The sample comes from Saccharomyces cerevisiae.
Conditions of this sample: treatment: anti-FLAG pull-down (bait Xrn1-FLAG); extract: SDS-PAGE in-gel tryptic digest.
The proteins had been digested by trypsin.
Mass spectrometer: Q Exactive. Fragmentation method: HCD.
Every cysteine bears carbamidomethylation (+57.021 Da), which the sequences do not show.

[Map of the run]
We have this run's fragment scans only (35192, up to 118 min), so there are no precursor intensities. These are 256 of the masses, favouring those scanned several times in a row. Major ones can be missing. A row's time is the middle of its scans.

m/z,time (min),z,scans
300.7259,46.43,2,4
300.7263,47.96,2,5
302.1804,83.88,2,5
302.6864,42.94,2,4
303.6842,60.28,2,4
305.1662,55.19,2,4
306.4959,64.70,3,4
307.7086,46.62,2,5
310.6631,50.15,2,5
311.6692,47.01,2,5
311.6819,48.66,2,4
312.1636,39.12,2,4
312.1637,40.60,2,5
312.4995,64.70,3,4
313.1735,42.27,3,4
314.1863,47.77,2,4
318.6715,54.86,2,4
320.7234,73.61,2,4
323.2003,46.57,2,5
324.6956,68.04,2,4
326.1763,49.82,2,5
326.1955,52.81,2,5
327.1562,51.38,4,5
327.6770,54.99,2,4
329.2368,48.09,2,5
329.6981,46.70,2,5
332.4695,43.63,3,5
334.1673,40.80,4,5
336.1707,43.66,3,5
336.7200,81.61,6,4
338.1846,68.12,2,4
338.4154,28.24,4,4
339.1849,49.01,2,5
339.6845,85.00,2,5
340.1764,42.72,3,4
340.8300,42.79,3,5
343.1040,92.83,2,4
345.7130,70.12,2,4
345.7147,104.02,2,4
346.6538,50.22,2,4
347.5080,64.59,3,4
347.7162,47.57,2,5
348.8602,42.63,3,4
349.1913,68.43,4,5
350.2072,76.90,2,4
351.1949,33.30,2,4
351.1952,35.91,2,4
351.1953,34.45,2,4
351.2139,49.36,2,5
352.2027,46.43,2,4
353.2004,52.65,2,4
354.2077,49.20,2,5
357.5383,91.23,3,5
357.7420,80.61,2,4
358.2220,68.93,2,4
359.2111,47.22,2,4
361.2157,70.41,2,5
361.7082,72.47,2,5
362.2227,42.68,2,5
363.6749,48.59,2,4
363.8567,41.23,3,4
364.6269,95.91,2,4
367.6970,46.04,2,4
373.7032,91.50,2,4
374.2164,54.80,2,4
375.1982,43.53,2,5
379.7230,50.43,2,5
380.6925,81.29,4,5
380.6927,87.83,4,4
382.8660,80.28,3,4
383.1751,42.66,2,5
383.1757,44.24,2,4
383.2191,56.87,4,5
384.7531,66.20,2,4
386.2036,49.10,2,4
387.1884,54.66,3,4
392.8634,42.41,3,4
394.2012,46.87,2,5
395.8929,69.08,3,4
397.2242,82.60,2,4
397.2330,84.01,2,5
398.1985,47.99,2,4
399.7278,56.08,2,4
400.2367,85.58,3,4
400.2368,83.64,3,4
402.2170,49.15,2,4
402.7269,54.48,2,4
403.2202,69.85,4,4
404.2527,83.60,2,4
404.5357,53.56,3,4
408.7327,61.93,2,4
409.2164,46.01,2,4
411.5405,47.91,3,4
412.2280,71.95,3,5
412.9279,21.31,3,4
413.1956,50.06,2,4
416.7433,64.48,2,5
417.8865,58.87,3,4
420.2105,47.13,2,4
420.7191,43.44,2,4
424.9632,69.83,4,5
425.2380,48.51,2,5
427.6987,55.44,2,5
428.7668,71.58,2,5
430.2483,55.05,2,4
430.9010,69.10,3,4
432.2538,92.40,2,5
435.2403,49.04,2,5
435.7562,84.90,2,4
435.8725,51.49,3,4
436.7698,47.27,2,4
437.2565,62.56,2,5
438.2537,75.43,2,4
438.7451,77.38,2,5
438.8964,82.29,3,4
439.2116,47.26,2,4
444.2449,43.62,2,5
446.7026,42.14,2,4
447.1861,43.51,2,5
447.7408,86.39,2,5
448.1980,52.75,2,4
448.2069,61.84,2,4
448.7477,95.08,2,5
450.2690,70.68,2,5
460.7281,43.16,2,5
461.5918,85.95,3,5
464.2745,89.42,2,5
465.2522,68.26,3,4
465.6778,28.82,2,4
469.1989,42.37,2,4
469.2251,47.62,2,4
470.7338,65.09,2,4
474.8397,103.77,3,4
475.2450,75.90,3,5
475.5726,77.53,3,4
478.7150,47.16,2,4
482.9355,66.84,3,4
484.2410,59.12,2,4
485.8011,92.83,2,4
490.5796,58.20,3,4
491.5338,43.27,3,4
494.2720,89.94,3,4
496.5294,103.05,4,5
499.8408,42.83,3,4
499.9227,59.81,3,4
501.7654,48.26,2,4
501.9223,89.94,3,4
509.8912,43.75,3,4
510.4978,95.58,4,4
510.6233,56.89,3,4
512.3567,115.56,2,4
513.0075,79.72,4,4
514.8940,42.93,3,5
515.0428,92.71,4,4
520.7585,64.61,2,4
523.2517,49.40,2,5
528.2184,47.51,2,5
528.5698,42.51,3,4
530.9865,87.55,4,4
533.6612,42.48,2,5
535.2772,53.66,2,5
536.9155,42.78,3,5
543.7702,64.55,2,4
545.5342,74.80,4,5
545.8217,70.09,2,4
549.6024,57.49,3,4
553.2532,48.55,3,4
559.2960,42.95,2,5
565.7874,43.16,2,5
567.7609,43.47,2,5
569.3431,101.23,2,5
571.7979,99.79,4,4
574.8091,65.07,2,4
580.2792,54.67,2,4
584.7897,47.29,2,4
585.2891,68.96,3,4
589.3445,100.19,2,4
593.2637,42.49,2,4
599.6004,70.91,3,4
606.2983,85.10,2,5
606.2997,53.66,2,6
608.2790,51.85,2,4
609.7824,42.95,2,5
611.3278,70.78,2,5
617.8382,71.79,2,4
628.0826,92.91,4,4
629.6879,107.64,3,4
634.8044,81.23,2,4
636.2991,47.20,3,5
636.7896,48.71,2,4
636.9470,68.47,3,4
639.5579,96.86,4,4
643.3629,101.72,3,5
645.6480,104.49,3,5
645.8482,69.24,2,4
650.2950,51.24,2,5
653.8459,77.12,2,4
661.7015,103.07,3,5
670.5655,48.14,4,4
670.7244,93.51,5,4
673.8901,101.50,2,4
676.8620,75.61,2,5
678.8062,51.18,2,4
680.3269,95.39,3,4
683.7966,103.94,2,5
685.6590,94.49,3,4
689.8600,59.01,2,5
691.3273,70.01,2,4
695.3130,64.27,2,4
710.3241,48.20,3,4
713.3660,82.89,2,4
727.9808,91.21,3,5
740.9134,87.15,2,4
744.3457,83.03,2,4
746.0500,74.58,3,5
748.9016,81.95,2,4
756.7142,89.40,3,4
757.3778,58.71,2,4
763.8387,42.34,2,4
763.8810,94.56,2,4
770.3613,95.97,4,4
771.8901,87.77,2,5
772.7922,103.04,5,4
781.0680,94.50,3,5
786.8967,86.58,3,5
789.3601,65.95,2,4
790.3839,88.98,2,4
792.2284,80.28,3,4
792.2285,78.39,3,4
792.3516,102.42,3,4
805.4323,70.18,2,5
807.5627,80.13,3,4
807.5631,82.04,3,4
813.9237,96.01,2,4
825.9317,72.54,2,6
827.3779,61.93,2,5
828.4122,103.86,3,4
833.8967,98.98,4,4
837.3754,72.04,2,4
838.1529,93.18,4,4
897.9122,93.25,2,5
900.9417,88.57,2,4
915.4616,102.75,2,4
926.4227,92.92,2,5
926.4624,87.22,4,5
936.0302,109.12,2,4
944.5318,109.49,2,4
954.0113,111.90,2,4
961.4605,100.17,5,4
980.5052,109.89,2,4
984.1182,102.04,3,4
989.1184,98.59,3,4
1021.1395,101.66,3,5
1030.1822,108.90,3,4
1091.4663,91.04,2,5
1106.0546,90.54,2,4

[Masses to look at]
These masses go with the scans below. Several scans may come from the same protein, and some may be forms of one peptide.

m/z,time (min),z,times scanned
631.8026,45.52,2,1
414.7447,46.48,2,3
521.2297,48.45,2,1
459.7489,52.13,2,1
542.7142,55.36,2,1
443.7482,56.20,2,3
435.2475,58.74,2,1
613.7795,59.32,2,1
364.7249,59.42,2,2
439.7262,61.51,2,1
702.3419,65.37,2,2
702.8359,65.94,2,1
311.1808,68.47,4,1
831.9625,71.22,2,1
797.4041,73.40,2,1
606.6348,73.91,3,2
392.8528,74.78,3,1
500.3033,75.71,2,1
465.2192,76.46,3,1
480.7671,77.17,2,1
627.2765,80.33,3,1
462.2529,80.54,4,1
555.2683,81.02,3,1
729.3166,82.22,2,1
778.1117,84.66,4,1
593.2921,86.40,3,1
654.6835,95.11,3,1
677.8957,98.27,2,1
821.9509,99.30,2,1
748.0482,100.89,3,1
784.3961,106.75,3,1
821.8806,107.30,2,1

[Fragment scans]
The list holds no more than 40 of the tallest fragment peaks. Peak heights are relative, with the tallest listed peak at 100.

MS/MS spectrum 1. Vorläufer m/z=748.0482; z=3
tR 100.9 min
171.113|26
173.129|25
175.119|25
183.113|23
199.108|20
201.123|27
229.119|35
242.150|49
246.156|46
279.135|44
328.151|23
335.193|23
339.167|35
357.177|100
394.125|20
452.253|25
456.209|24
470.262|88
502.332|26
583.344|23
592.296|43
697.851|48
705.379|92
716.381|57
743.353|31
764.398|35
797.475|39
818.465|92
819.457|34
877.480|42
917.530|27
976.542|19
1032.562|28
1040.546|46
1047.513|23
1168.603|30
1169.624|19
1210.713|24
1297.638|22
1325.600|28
Peak identities: 242.150 is b2+ | 335.193 is y3+ | 394.125 is internal DYD | 592.296 is y5+ | 705.379 is y6+ | 818.465 is y7+ | 917.530 is y8+ | 1032.562 is y9+ | 1047.513 is b9+ | 1325.600 is b11+
Interpretation: LQFQQSSIDYDVIIQESTK
P(correct): 90%
Also possible: none
Protein: Uncharacterized protein YNL050C (YNL050C, P53952)

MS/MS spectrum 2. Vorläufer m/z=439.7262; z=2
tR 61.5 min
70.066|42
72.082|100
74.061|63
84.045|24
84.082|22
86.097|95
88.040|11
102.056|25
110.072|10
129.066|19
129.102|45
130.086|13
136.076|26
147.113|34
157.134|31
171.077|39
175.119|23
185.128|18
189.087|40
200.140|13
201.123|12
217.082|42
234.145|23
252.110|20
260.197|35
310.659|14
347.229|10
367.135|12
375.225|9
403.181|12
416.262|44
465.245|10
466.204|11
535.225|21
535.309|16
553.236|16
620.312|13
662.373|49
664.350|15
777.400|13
Peak identities: 74.061 is a1+ | 84.082 is Imm-K-NH3 | 86.097 is Imm-L/I | 88.040 is Imm-D | 129.102 is y1-H2O+ | 130.086 is y1-NH3+ | 147.113 is y1+ | 189.087 is a2+ | 217.082 is b2+ | 260.197 is y2+ | 375.225 is y3+ | 403.181 is internal DSSL | 662.373 is y6+ | 777.400 is y7+
Interpretation: TDSSLDLK
P(correct): 99%
Also possible: none
Protein: Uncharacterized protein YNL050C (YNL050C, P53952)

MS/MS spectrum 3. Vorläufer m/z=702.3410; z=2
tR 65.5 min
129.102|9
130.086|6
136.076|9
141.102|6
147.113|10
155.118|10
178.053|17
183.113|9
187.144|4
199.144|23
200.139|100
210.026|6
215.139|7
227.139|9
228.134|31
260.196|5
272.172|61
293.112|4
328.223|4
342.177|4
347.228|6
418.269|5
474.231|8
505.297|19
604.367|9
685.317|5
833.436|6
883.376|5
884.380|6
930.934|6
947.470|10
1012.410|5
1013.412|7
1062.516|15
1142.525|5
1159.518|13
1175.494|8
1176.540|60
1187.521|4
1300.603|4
Peak identities: 129.102 is y1-H2O+ | 130.086 is y1-NH3+ | 147.113 is y1+ | 200.139 is a2+ | 228.134 is b2+ | 260.196 is y2+ | 342.177 is b3+ | 347.228 is y3+ | 418.269 is y4+ | 505.297 is y5+ | 604.367 is y6+ | 833.436 is y8+ | 947.470 is y9+ | 1062.516 is y10+ | 1159.518 is y11-NH3+ | 1176.540 is y11+
Interpretation: NINDNNDVSASLK
P(correct): 99%
Also possible: none
Protein: Eukaryotic translation initiation factor 3 subunit B (PRT1, P06103)

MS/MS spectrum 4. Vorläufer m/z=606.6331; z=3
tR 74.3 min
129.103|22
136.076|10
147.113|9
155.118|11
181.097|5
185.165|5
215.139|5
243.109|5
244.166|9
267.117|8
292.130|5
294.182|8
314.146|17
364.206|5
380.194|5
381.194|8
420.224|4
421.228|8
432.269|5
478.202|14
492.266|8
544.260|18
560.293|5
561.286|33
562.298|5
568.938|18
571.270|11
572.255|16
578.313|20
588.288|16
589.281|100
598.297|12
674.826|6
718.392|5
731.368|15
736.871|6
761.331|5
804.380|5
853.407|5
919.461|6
Peak identities: 129.103 is y1-H2O+ | 147.113 is y1+ | 244.166 is y2+ | 294.182 is b3-CH4SO+ | 568.938 is y15+++ | 761.331 is y7+ | 804.380 is y14++
Interpretation: LPM[Oxidation]SLLEEKDADESPK
P(correct): 90%
Also possible: none
Protein: Nucleolar GTP-binding protein 2 (NOG2, P53742)

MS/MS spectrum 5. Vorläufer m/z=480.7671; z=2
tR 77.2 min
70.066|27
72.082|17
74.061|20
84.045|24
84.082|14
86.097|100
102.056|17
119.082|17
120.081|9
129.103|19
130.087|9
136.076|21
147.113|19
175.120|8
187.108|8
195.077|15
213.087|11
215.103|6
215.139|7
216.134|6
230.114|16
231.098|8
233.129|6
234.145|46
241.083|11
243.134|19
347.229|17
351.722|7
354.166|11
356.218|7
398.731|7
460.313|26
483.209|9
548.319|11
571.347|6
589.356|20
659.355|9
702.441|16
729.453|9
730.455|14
Peak identities: 84.045 is Imm-E-H2O | 84.082 is Imm-K-NH3 | 86.097 is Imm-L/I | 102.056 is a1+ | 129.103 is y1-H2O+ | 130.087 is y1-NH3+ | 147.113 is y1+ | 215.139 is internal EL-CO | 216.134 is y2-H2O+ | 231.098 is a2+ | 234.145 is y2+ | 241.083 is b2-H2O+ | 243.134 is internal EL | 347.229 is y3+ | 351.722 is y6++ | 354.166 is b3-H2O+ | 356.218 is internal LEL | 460.313 is y4+ | 483.209 is b4-H2O+ | 571.347 is y5-H2O+ | 589.356 is y5+ | 702.441 is y6+
Interpretation: EELELISK
P(correct): 99%
Also possible: none
Protein: Ribosome biogenesis protein ERB1 (ERB1, Q04660)

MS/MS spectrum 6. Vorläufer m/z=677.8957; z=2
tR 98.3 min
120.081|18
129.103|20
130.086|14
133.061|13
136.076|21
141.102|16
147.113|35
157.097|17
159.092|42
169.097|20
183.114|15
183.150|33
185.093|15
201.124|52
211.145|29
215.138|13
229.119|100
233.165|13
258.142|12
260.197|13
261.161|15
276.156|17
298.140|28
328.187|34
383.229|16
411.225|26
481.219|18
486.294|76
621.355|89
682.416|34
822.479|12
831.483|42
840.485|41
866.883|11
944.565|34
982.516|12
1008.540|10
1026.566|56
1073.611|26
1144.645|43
Peak identities: 129.103 is y1-H2O+ | 130.086 is y1-NH3+ | 147.113 is y1+ | 183.150 is a2+ | 211.145 is b2+ | 260.197 is y2+ | 298.140 is internal PAE | 383.229 is a4+ | 411.225 is b4+ | 621.355 is y11++ | 831.483 is y7+ | 944.565 is y8+ | 982.516 is b9+ | 1073.611 is y9+ | 1144.645 is y10+
Interpretation: LPAEITEVELLK
P(correct): 99%
Also possible: none
Protein: C-1-tetrahydrofolate synthase, mitochondrial (MIS1, P09440)

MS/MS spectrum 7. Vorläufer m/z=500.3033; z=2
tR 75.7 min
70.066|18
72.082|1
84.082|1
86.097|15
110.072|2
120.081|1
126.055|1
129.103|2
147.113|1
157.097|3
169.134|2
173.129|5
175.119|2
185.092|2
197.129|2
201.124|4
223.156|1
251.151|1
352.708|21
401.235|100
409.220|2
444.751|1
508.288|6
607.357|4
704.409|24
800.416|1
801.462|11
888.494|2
Peak identities: 72.082 is Imm-V | 84.082 is Imm-K-NH3 | 86.097 is Imm-L/I | 110.072 is Imm-H | 129.103 is y1-H2O+ | 147.113 is y1+ | 223.156 is a2+ | 251.151 is b2+
Interpretation: HLIYVLNK
P(correct): 90%
Also possible: none
Protein: Nucleolar GTP-binding protein 2 (NOG2, P53742)

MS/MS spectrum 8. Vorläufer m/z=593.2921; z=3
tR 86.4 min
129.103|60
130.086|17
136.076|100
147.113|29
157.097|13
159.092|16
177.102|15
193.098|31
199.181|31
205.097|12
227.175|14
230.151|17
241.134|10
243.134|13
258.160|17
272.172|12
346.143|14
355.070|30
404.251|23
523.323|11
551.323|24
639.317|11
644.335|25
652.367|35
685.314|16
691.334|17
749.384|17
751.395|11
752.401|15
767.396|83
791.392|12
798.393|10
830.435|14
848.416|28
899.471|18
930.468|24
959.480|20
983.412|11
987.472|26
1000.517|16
Peak identities: 129.103 is y1-H2O+ | 130.086 is y1-NH3+ | 136.076 is Imm-Y | 147.113 is y1+ | 177.102 is internal GF-CO | 205.097 is internal GF | 230.151 is b2+ | 243.134 is internal IE | 404.251 is y4+ | 551.323 is y5+ | 644.335 is b6+ | 652.367 is y6+ | 749.384 is y7-H2O+ | 767.396 is y7+ | 791.392 is b7+ | 848.416 is b8+ | 930.468 is y8+ | 987.472 is y9+
Interpretation: TKIEDGFGYDTFGTVK
P(correct): 99%
Also possible: none
Protein: Ribosome biogenesis protein ERB1 (ERB1, Q04660)

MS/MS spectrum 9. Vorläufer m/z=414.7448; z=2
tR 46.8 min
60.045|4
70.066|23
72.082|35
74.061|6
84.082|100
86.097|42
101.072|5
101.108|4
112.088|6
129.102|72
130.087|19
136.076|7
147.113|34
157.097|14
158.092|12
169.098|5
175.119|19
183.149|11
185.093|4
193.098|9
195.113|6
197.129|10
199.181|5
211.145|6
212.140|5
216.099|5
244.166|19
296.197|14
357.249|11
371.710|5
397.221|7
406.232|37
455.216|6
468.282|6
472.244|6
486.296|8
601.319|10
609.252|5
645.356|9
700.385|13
Peak identities: 70.066 is Imm-P | 72.082 is Imm-V | 84.082 is Imm-K-NH3 | 86.097 is Imm-L/I | 101.108 is a1+ | 129.102 is y1-H2O+ | 130.087 is y1-NH3+ | 147.113 is y1+ | 211.145 is b2-NH3+ | 357.249 is y3+ | 406.232 is precursor-NH3++ | 455.216 is b4-NH3+ | 468.282 is y4-H2O+ | 472.244 is b4+ | 486.296 is y4+ | 601.319 is y5+ | 700.385 is y6+
Interpretation: KVDEPIK
P(correct): 99%
Also possible: none
Protein: Aspartate--tRNA ligase, cytoplasmic (DPS1, P04802)

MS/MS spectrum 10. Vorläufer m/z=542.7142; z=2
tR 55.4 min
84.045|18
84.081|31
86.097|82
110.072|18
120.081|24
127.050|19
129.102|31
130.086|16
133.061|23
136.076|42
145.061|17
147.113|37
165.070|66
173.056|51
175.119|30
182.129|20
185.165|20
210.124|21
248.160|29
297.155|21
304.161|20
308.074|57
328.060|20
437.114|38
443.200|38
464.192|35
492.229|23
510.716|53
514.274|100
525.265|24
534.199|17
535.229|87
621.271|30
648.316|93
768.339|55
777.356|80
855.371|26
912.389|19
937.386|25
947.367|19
Peak identities: 84.045 is Imm-E-H2O | 86.097 is Imm-L/I | 175.119 is y1+ | 304.161 is y2+ | 308.074 is b2+ | 437.114 is b3+ | 464.192 is y3+ | 510.716 is precursor-CH4SO++ | 534.199 is precursor-NH3++ | 535.229 is y4+ | 648.316 is y5+ | 777.356 is y6+ | 937.386 is y7+
Interpretation: M[Oxidation]CELACER
P(correct): 99%
Also possible: none
Protein: Nicotinamide/nicotinic acid mononucleotide adenylyltransferase 1 (NMA1, Q06178) (or a close relative)

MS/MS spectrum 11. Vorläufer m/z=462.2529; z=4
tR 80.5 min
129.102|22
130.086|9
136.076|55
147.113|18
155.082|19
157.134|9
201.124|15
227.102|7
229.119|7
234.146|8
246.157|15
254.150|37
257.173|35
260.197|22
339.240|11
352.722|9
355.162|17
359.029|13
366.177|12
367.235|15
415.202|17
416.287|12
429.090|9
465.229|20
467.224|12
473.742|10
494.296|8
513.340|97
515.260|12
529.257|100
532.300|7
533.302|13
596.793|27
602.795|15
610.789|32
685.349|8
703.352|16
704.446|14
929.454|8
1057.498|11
Peak identities: 129.102 is y1-H2O+ | 130.086 is y1-NH3+ | 136.076 is Imm-Y | 147.113 is y1+ | 155.082 is internal PG | 201.124 is a2+ | 227.102 is internal PE | 229.119 is b2+ | 254.150 is internal PGV | 257.173 is y5++ | 260.197 is y2+ | 355.162 is internal PEQ | 366.177 is b3+ | 367.235 is internal IPGV | 416.287 is y4+ | 465.229 is b8++ | 467.224 is internal EHVT | 513.340 is y5+ | 529.257 is b9++ | 610.789 is b10++ | 685.349 is b6-H2O+ | 703.352 is b6+ | 929.454 is b8+ | 1057.498 is b9+
Interpretation: VEHVTHPEQYIPGVLK
P(correct): 99%
Also possible: none
Protein: Nucleolar GTP-binding protein 2 (NOG2, P53742)

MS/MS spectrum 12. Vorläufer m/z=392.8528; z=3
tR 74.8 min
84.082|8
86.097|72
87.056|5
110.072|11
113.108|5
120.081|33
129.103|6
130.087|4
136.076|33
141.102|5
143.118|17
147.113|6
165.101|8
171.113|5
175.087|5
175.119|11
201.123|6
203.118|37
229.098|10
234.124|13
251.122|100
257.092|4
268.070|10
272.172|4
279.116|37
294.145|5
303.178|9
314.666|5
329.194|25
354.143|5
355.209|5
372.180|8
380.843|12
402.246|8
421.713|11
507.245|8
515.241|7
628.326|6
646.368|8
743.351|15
Peak identities: 86.097 is Imm-L/I | 110.072 is Imm-H | 120.081 is Imm-F | 136.076 is Imm-Y | 165.101 is y3++ | 175.119 is y1+ | 257.092 is b4-H2O++ | 329.194 is y3+ | 507.245 is y9++ | 646.368 is y6+
Interpretation: YDDHGFLPGR
P(correct): 90%
Also possible: none
Protein: Ribosome biogenesis protein TSR1 (TSR1, Q07381)

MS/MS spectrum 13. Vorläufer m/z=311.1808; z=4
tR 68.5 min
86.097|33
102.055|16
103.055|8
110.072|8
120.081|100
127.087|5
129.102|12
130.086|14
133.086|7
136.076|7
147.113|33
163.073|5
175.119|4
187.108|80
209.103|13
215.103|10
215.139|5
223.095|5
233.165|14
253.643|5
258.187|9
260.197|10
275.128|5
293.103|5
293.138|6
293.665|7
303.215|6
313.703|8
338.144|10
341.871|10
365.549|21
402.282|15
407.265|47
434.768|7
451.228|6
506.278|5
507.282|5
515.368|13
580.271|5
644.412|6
Peak identities: 86.097 is Imm-L/I | 102.055 is Imm-E | 110.072 is Imm-H | 120.081 is Imm-F | 129.102 is y1-H2O+ | 130.086 is y1-NH3+ | 147.113 is y1+ | 209.103 is internal AH | 258.187 is y4++ | 303.215 is y2+ | 313.703 is y5-H2O++ | 338.144 is internal AHE | 341.871 is y8+++ | 365.549 is y9+++ | 402.282 is y3+ | 434.768 is y7-H2O++ | 451.228 is internal AHEI | 515.368 is y4+ | 644.412 is y5+
Interpretation: FAHEIELVRK
P(correct): 99%
Also possible: none
Protein: Aspartate--tRNA ligase, cytoplasmic (DPS1, P04802)

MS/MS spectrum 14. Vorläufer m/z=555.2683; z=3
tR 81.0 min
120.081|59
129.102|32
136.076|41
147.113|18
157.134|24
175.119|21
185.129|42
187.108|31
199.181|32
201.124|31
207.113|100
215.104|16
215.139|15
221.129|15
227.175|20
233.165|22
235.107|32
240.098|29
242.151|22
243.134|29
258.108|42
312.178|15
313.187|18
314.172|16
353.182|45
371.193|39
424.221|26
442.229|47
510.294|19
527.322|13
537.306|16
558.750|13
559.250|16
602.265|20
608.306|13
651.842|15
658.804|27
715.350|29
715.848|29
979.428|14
Peak identities: 120.081 is Imm-F | 136.076 is Imm-Y | 175.119 is y1+ | 207.113 is a2+ | 235.107 is b2+ | 312.178 is y2+ | 558.750 is y8++ | 559.250 is y8++ isotope | 602.265 is y9++ | 658.804 is y10++ | 715.350 is y11++ | 715.848 is y11++ isotope | 979.428 is y7+
Interpretation: SFLLSHDIM[Oxidation]YEHR
P(correct): 99%
Also possible: none
Protein: Nicotinamide/nicotinic acid mononucleotide adenylyltransferase 1 (NMA1, Q06178) (or a close relative)

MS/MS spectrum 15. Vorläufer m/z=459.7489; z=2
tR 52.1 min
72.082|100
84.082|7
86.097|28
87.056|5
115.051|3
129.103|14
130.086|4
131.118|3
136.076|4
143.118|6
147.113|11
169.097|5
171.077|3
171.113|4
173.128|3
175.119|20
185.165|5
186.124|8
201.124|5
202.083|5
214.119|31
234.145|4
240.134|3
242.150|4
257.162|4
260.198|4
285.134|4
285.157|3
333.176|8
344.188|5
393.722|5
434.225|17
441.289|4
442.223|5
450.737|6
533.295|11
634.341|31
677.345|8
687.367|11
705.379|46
Peak identities: 72.082 is Imm-V | 84.082 is Imm-K-NH3 | 87.056 is a2+ | 115.051 is b2+ | 129.103 is y1-H2O+ | 130.086 is y1-NH3+ | 143.118 is internal VA-CO | 147.113 is y1+ | 171.113 is internal VA | 173.128 is internal TV-CO | 186.124 is a3+ | 201.124 is internal TV | 214.119 is b3+ | 257.162 is a4+ | 285.157 is b4+ | 333.176 is y3+ | 344.188 is y7-H2O++ | 393.722 is y8-H2O++ | 434.225 is y4+ | 533.295 is y5+ | 634.341 is y6+ | 687.367 is y7-H2O+ | 705.379 is y7+
Interpretation: GGVATVTGEK
P(correct): 99%
Also possible: none
Protein: Nicotinamide/nicotinic acid mononucleotide adenylyltransferase 1 (NMA1, Q06178)

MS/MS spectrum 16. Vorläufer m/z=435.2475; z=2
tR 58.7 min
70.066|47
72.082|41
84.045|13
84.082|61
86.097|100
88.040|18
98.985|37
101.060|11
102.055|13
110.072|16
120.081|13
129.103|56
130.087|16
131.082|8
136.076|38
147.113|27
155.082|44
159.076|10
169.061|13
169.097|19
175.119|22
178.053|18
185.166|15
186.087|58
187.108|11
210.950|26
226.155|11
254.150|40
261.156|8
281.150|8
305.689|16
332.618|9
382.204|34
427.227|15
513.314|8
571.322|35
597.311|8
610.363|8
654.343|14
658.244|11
Peak identities: 70.066 is Imm-P | 72.082 is Imm-V | 84.082 is Imm-K-NH3 | 86.097 is Imm-L/I | 129.103 is y1-H2O+ | 130.087 is y1-NH3+ | 147.113 is y1+ | 169.061 is b2-NH3+ | 186.087 is b2+ | 261.156 is y2+ | 571.322 is y5+
Interpretation: ANLPNVNK
P(correct): 98%
Also possible: none
Protein: U3 small nucleolar RNA-associated protein MPP10 (MPP10, P47083)

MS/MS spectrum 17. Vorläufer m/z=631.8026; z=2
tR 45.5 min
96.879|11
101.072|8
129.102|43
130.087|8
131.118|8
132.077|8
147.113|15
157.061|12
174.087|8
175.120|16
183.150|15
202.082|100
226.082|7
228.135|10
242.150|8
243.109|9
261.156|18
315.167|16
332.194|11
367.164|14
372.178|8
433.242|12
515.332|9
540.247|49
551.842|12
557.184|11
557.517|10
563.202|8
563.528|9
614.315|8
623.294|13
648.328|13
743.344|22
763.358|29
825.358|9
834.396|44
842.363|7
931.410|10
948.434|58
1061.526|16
Peak identities: 129.102 is y1-H2O+ | 130.087 is y1-NH3+ | 147.113 is y1+ | 174.087 is a2+ | 202.082 is b2+ | 228.135 is internal NL | 261.156 is y2+ | 315.167 is b3+ | 332.194 is y3+ | 433.242 is y4+ | 623.294 is precursor-NH3++ | 648.328 is y6+ | 763.358 is y7+ | 834.396 is y8+ | 931.410 is b9+ | 948.434 is y9+ | 1061.526 is y10+
Interpretation: SNLNADNTTANK
P(correct): 99%
Also possible: none
Protein: Chromatin structure-remodeling complex protein RSC30 (RSC30, P38781)

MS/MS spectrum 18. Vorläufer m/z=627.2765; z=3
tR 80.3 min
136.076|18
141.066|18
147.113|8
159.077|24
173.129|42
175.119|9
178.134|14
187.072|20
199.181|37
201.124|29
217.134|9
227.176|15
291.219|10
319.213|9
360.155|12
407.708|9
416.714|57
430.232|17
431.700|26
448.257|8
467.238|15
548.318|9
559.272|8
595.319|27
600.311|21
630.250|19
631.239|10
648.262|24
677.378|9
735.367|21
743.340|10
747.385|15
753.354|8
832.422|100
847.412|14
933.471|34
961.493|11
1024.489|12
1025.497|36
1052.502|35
Peak identities: 136.076 is Imm-Y | 147.113 is y1+ | 430.232 is y4+ | 600.311 is b5+ | 747.385 is b6+
Interpretation: RSDLQFYDM[Oxidation]DYPGEK
P(correct): 90%
Also possible: none
Protein: Eukaryotic translation initiation factor 3 subunit B (PRT1, P06103)

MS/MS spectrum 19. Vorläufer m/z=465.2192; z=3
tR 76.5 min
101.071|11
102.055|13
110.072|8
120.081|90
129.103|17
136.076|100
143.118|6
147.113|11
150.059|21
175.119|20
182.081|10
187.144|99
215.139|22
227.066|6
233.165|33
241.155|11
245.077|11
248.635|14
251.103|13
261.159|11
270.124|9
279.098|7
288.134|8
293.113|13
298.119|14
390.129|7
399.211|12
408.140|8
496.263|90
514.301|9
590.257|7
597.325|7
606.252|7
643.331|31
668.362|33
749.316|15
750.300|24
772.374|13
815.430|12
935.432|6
Peak identities: 102.055 is Imm-E | 110.072 is Imm-H | 120.081 is Imm-F | 136.076 is Imm-Y | 175.119 is y1+ | 187.144 is a2+ | 215.139 is b2+ | 227.066 is internal ED-H2O | 245.077 is internal ED | 248.635 is y4++ | 251.103 is internal DY-CO | 279.098 is internal DY | 293.113 is internal YE | 390.129 is internal EDY-H2O | 399.211 is y3+ | 408.140 is internal EDY | 496.263 is y4+ | 590.257 is y9++ | 643.331 is y5+ | 772.374 is y6+ | 935.432 is y7+
Interpretation: TLEDYEFPSHR
P(correct): 99%
Also possible: none
Protein: Nicotinamide/nicotinic acid mononucleotide adenylyltransferase 1 (NMA1, Q06178)

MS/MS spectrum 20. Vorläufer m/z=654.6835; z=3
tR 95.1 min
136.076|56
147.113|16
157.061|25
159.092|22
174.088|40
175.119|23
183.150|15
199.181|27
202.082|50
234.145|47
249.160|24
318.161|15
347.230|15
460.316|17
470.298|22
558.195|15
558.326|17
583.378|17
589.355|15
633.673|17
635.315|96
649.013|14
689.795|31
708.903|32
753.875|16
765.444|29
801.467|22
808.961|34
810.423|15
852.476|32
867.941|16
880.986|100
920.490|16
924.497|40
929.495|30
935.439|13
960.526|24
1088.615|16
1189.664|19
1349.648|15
Against scan 5, the neutral mass is about 1001.51 Da heavier. Shared peaks include scan 5's y1+, y2+, y3+, y4+ and y5+. Shifted by that mass, divided by the ion's charge: that scan's y6++ to 852.476 (y15++ here).
Peak identities: 147.113 is y1+ | 174.088 is a2+ | 202.082 is b2+ | 234.145 is y2+ | 347.230 is y3+ | 460.316 is y4+ | 589.355 is y5+ | 649.013 is precursor-NH3+++ | 708.903 is y12++ | 765.444 is y13++ | 808.961 is y14++ | 852.476 is y15++ | 880.986 is y16++ | 924.497 is y17++ | 960.526 is y8+ | 1088.615 is y9+ | 1189.664 is y10+
Interpretation: NSGSSLNLTKEELELISK
P(correct): 99%
Also possible: none
Protein: Ribosome biogenesis protein ERB1 (ERB1, Q04660)

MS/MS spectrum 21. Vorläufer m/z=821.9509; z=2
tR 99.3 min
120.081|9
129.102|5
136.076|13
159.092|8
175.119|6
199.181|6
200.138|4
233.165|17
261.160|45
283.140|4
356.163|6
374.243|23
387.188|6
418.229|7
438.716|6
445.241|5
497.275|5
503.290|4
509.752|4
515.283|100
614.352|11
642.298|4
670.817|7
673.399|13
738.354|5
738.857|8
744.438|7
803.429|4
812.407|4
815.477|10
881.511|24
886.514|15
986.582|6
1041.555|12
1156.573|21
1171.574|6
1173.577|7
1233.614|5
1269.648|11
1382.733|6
Peak identities: 120.081 is Imm-F | 129.102 is y1-H2O+ | 233.165 is a2+ | 261.160 is b2+ | 374.243 is b3+ | 418.229 is y4+ | 497.275 is y5-H2O+ | 515.283 is y5+ | 614.352 is y6+ | 881.511 is y9+ | 1041.555 is y10+ | 1156.573 is y11+ | 1269.648 is y12+ | 1382.733 is y13+
Interpretation: IFLIDCPGIVPPSSK
P(correct): 99%
Also possible: none
Protein: Nucleolar GTP-binding protein 2 (NOG2, P53742)
Looks chimeric with: KIADEFVSDGVANEVAAAGINTIR (3+, m/z 820.76): 175.119 is y1+ | 673.399 is y6+ | 744.438 is y7+ | 803.429 is b7+ | 815.477 is y8+ | 886.514 is y9+

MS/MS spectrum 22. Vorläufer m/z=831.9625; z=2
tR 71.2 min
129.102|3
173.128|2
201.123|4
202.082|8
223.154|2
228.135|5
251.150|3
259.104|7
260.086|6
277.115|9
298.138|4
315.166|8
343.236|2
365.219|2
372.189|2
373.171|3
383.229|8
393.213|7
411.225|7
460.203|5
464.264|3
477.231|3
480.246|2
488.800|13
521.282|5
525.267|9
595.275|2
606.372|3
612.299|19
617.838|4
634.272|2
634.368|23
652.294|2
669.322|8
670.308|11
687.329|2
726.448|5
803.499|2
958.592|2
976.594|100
Peak identities: none made
Interpretation: no reliable match

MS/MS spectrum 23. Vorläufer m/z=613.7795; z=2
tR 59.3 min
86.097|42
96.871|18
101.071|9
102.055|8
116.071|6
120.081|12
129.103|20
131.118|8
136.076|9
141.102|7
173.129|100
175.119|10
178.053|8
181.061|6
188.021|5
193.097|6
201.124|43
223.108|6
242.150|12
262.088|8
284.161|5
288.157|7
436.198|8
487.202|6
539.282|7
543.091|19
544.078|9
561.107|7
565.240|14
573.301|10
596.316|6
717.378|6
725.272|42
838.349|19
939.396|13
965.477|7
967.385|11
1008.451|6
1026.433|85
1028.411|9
Peak identities: 86.097 is Imm-L/I | 102.055 is Imm-E | 173.129 is a2+ | 175.119 is y1+ | 201.124 is b2+ | 262.088 is internal TC | 288.157 is b3+ | 436.198 is y3+ | 565.240 is y4+ | 725.272 is y5+ | 838.349 is y6+ | 939.396 is y7+ | 1026.433 is y8+
Interpretation: TVSTLCETCR
P(correct): 99%
Also possible: none
Protein: Importin beta-like protein KAP122 (KAP122, P32767)

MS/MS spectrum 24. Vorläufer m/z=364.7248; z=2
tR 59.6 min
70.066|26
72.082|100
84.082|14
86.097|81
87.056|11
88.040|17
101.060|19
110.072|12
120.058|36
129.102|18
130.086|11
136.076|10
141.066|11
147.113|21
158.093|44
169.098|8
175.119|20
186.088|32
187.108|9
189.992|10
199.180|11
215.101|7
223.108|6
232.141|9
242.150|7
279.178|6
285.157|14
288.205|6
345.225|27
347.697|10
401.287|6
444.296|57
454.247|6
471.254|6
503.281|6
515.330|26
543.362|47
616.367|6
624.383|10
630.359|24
Peak identities: 72.082 is Imm-V | 86.097 is Imm-L/I | 87.056 is a1+ | 158.093 is a2+ | 175.119 is y1+ | 186.088 is b2+ | 232.141 is y2+ | 285.157 is b3+ | 345.225 is y3+ | 444.296 is y4+ | 543.362 is y5+
Interpretation: NAVVLGR
P(correct): 99%
Also possible: none
Protein: C-1-tetrahydrofolate synthase, mitochondrial (MIS1, P09440)

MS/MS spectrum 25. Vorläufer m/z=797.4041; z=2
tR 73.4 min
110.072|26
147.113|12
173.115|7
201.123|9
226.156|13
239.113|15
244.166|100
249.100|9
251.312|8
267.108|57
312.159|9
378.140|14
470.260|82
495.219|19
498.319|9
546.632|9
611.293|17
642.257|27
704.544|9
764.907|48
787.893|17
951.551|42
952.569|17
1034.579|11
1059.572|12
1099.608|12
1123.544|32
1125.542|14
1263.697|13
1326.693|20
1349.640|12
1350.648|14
Peak identities: 110.072 is Imm-H | 147.113 is y1+ | 226.156 is y2-H2O+ | 239.113 is a2+ | 244.166 is y2+ | 249.100 is b2-H2O+ | 267.108 is b2+ | 378.140 is b3-H2O+ | 470.260 is y4+ | 495.219 is b4+ | 642.257 is b5+ | 764.907 is precursor-CH4SO++ | 787.893 is precursor-H2O++ | 951.551 is y9+ | 1123.544 is b10+ | 1326.693 is y12+ | 1349.640 is b12+ | 1350.648 is b12+ isotope
Interpretation: HEEVM[Oxidation]PLTAVPEPK with an M+1 precursor
P(correct): 90%
Also possible: none
Protein: Ribosome biogenesis protein ERB1 (ERB1, Q04660)

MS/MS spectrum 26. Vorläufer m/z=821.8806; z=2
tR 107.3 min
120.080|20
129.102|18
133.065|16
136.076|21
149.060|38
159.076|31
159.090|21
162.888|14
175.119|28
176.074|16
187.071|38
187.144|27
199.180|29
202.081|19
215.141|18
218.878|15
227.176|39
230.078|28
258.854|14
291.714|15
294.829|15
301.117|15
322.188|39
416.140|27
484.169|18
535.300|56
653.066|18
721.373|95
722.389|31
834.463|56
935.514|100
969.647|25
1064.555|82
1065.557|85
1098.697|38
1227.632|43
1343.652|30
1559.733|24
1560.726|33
Peak identities: 120.080 is Imm-F | 136.076 is Imm-Y | 159.076 is a2+ | 159.090 is Imm-W | 175.119 is y1+ | 187.071 is b2+ | 187.144 is internal TL-CO | 202.081 is internal ND-CO | 215.141 is internal TL | 230.078 is internal ND | 301.117 is b3+ | 322.188 is y2+ | 416.140 is b4+ | 535.300 is y4+ | 721.373 is y5+ | 834.463 is y6+ | 935.514 is y7+ | 1064.555 is y8+ | 1065.557 is y8+ isotope | 1227.632 is y9+
Interpretation: GENDYETLWNVFR
P(correct): 99%
Also possible: none
Protein: Importin beta-like protein KAP122 (KAP122, P32767)

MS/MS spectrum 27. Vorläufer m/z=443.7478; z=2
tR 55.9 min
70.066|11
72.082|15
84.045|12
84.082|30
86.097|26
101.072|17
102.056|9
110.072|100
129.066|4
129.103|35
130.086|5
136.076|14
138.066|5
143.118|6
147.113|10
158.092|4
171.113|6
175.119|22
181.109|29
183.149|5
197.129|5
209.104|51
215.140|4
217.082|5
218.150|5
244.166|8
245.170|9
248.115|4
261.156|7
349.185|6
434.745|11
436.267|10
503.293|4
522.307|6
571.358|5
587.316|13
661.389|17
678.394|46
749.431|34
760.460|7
Peak identities: 72.082 is Imm-V | 86.097 is Imm-L/I | 101.072 is internal AG-CO | 110.072 is Imm-H | 129.066 is internal AG | 136.076 is Imm-Y | 158.092 is y1-NH3+ | 175.119 is y1+ | 181.109 is a2+ | 209.104 is b2+ | 248.115 is b3-H2O+ | 434.745 is precursor-H2O++ | 522.307 is y4+ | 678.394 is y6+ | 749.431 is y7+
Interpretation: HAGVYIAR
P(correct): 99%
Also possible: none
Protein: rRNA 2'-O-methyltransferase fibrillarin (NOP1, P15646)

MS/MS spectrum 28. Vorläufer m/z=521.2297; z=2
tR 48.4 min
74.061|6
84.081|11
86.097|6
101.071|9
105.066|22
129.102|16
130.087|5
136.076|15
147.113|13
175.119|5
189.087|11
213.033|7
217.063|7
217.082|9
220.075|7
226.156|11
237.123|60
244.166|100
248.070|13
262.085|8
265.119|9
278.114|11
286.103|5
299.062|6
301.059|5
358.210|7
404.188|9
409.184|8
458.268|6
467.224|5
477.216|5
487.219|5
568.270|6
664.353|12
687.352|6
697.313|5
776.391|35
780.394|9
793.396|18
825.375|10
Peak identities: 74.061 is Imm-T | 101.071 is Imm-Q | 136.076 is Imm-Y | 175.119 is y1+ | 189.087 is a2+ | 217.082 is b2+ | 404.188 is y6-H2O++ | 467.224 is y3+ | 568.270 is y4+ | 697.313 is y5+ | 825.375 is y6+
Interpretation: SEQETYER
P(correct): 90%
Also possible: none
Protein: Myosin-5 (MYO5, Q04439)

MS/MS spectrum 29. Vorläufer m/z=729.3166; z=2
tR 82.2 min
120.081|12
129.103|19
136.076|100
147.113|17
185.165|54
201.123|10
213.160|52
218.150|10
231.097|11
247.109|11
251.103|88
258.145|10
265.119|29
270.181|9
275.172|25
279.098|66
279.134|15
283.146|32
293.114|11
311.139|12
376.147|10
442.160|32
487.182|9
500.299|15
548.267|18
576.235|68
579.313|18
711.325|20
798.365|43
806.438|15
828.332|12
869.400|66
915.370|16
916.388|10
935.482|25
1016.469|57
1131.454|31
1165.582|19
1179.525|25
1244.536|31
Peak identities: 120.081 is Imm-F | 129.103 is y1-H2O+ | 136.076 is Imm-Y | 147.113 is y1+ | 251.103 is a2+ | 258.145 is y2-NH3+ | 275.172 is y2+ | 279.098 is b2+ | 283.146 is internal YF-CO | 311.139 is internal YF | 442.160 is b3+ | 548.267 is y5+ | 711.325 is y6+ | 798.365 is y7+ | 869.400 is y8+ | 1016.469 is y9+ | 1179.525 is y10+
Interpretation: DYYFASYSADQK
P(correct): 99%
Also possible: none
Protein: Uncharacterized protein YNL050C (YNL050C, P53952)

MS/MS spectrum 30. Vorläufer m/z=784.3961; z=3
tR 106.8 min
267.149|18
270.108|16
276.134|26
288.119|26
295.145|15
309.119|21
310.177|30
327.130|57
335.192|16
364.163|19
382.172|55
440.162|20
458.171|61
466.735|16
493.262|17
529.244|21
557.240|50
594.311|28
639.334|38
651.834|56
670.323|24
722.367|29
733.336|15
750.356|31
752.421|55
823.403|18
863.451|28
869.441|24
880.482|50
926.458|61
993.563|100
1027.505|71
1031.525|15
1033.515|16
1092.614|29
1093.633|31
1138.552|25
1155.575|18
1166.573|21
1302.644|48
Peak identities: 267.149 is a2+ | 295.145 is b2+ | 335.192 is y3+ | 493.262 is y5+ | 594.311 is y6+ | 722.367 is y7+ | 733.336 is b6-NH3+ | 750.356 is b6+ | 863.451 is b7+ | 869.441 is y8+ | 926.458 is y9+ | 1027.505 is y10+ | 1031.525 is b9-H2O+ | 1138.552 is y11-NH3+ | 1155.575 is y11+ | 1302.644 is y12+
Interpretation: FFNQNVISVFQTGFQTSASTK
P(correct): 99%
Also possible: none
Protein: Importin beta-like protein KAP122 (KAP122, P32767)

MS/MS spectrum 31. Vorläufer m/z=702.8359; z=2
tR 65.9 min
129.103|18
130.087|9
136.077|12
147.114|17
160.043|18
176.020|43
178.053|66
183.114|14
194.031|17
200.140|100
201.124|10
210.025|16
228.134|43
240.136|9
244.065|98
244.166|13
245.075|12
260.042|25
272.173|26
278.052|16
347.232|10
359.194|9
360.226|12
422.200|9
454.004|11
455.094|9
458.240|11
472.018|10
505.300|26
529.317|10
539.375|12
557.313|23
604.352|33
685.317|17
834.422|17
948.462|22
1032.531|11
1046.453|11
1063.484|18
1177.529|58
Relative to scan 3, this peptide measures about 0.99 Da heavier. Shared peaks include that scan's b2+, y1+, y3+ and y5+. Moved by the same mass: scan 3's y8+ to 834.422, y9+ to 948.462, y10+ to 1063.484, y11+ to 1177.529.
Peak identities: 129.103 is y1-H2O+ | 130.087 is y1-NH3+ | 147.114 is y1+ | 200.140 is a2+ | 228.134 is b2+ | 347.232 is y3+ | 359.194 is internal SASL | 505.300 is y5+ | 834.422 is y8+ | 948.462 is y9+ | 1046.453 is y10-NH3+ | 1063.484 is y10+ | 1177.529 is y11+
Interpretation: NINDNN[Deamidated]DVSASLK
P(correct): 90%
Also possible: none
Protein: Eukaryotic translation initiation factor 3 subunit B (PRT1, P06103)

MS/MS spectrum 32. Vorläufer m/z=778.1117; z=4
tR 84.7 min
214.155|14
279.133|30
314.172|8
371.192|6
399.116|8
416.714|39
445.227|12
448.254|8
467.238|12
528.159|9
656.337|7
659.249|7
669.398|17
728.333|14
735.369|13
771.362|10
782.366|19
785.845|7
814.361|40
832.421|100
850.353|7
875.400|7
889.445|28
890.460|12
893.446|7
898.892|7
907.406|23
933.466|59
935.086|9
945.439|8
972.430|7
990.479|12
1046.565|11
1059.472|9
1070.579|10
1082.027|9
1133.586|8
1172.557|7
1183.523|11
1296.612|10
Peak identities: 728.333 is y12++ | 782.366 is y14-CH4SO++ | 785.845 is y13++ | 814.361 is y14++ | 875.400 is y15-CH4SO++ | 898.892 is y15-NH3++ | 907.406 is y15++ | 1183.523 is b9+ | 1296.612 is b10+
Interpretation: EKIENYQYDLWGDSTETNDHVM[Oxidation]HLR
P(correct): 60%
Also possible: none
Protein: Ribosome biogenesis protein ERB1 (ERB1, Q04660), if the peptide is right

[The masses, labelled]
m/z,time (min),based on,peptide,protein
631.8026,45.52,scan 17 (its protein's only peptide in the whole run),SNLNADNTTANK,RSC30 (rests on one peptide)
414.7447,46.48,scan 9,KVDEPIK,DPS1
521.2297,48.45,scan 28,SEQETYER,MYO5
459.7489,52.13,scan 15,GGVATVTGEK,NMA1
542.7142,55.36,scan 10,M[Oxidation]CELACER,NMA1 (or a close relative)
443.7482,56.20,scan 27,HAGVYIAR,NOP1
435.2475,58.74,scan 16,ANLPNVNK,MPP10
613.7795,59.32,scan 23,TVSTLCETCR,KAP122
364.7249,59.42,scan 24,NAVVLGR,MIS1
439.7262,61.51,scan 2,TDSSLDLK,YNL050C
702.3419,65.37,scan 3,NINDNNDVSASLK,PRT1
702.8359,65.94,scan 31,NINDNN[Deamidated]DVSASLK,PRT1
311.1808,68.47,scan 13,FAHEIELVRK,DPS1
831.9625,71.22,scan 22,unknown,-
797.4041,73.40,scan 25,HEEVM[Oxidation]PLTAVPEPK with an M+1 precursor,ERB1
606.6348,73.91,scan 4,LPM[Oxidation]SLLEEKDADESPK,NOG2
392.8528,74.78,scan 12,YDDHGFLPGR,TSR1
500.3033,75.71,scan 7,HLIYVLNK,NOG2
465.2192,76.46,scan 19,TLEDYEFPSHR,NMA1
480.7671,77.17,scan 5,EELELISK,ERB1
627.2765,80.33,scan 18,RSDLQFYDM[Oxidation]DYPGEK,PRT1
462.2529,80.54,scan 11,VEHVTHPEQYIPGVLK,NOG2
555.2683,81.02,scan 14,SFLLSHDIM[Oxidation]YEHR,NMA1 (or a close relative)
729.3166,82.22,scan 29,DYYFASYSADQK,YNL050C
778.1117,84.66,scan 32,EKIENYQYDLWGDSTETNDHVM[Oxidation]HLR (uncertain),"ERB1, if the peptide is right"
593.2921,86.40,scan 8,TKIEDGFGYDTFGTVK,ERB1
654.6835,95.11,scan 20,NSGSSLNLTKEELELISK,ERB1
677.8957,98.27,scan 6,LPAEITEVELLK,MIS1
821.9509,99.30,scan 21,IFLIDCPGIVPPSSK,NOG2
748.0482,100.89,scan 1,LQFQQSSIDYDVIIQESTK,YNL050C
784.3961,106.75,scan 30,FFNQNVISVFQTGFQTSASTK,KAP122
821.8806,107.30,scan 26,GENDYETLWNVFR,KAP122

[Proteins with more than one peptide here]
- Scans 1, 2 and 29: 3 peptides of Uncharacterized protein YNL050C (YNL050C, P53952). These scans cover residues 53-60 and 134-164 of its 270 residues.
- Scans 3, 18 and 31: 2 peptides of Eukaryotic translation initiation factor 3 subunit B (PRT1, P06103). These scans cover residues 573-600 of its 763 residues.
- Scans 4, 7, 11 and 21: 4 peptides of Nucleolar GTP-binding protein 2 (NOG2, P53742). These scans cover residues 113-128, 254-261, 362-376 and 390-405 of its 486 residues.
- Scans 5, 8, 20 and 25: 4 peptides of Ribosome biogenesis protein ERB1 (ERB1, Q04660). These scans cover residues 209-226, 250-263 and 528-543 of its 807 residues. Scan 32 may belong here too.
- Scans 6 and 24: 2 peptides of C-1-tetrahydrofolate synthase, mitochondrial (MIS1, P09440). These scans cover residues 103-114 and 196-202 of its 975 residues.
- Scans 9 and 13: 2 peptides of Aspartate--tRNA ligase, cytoplasmic (DPS1, P04802). These scans cover residues 174-180 and 373-382 of its 557 residues.
- Scans 10, 14, 15 and 19: 4 peptides of Nicotinamide/nicotinic acid mononucleotide adenylyltransferase 1 (NMA1, Q06178). These scans cover residues 143-153, 226-233, 269-278 and 327-339 of its 401 residues. 2 of the peptides could also come from a close relative.
- Scans 23, 26 and 30: 3 peptides of Importin beta-like protein KAP122 (KAP122, P32767). These scans cover residues 72-84, 575-595 and 664-673 of its 1081 residues.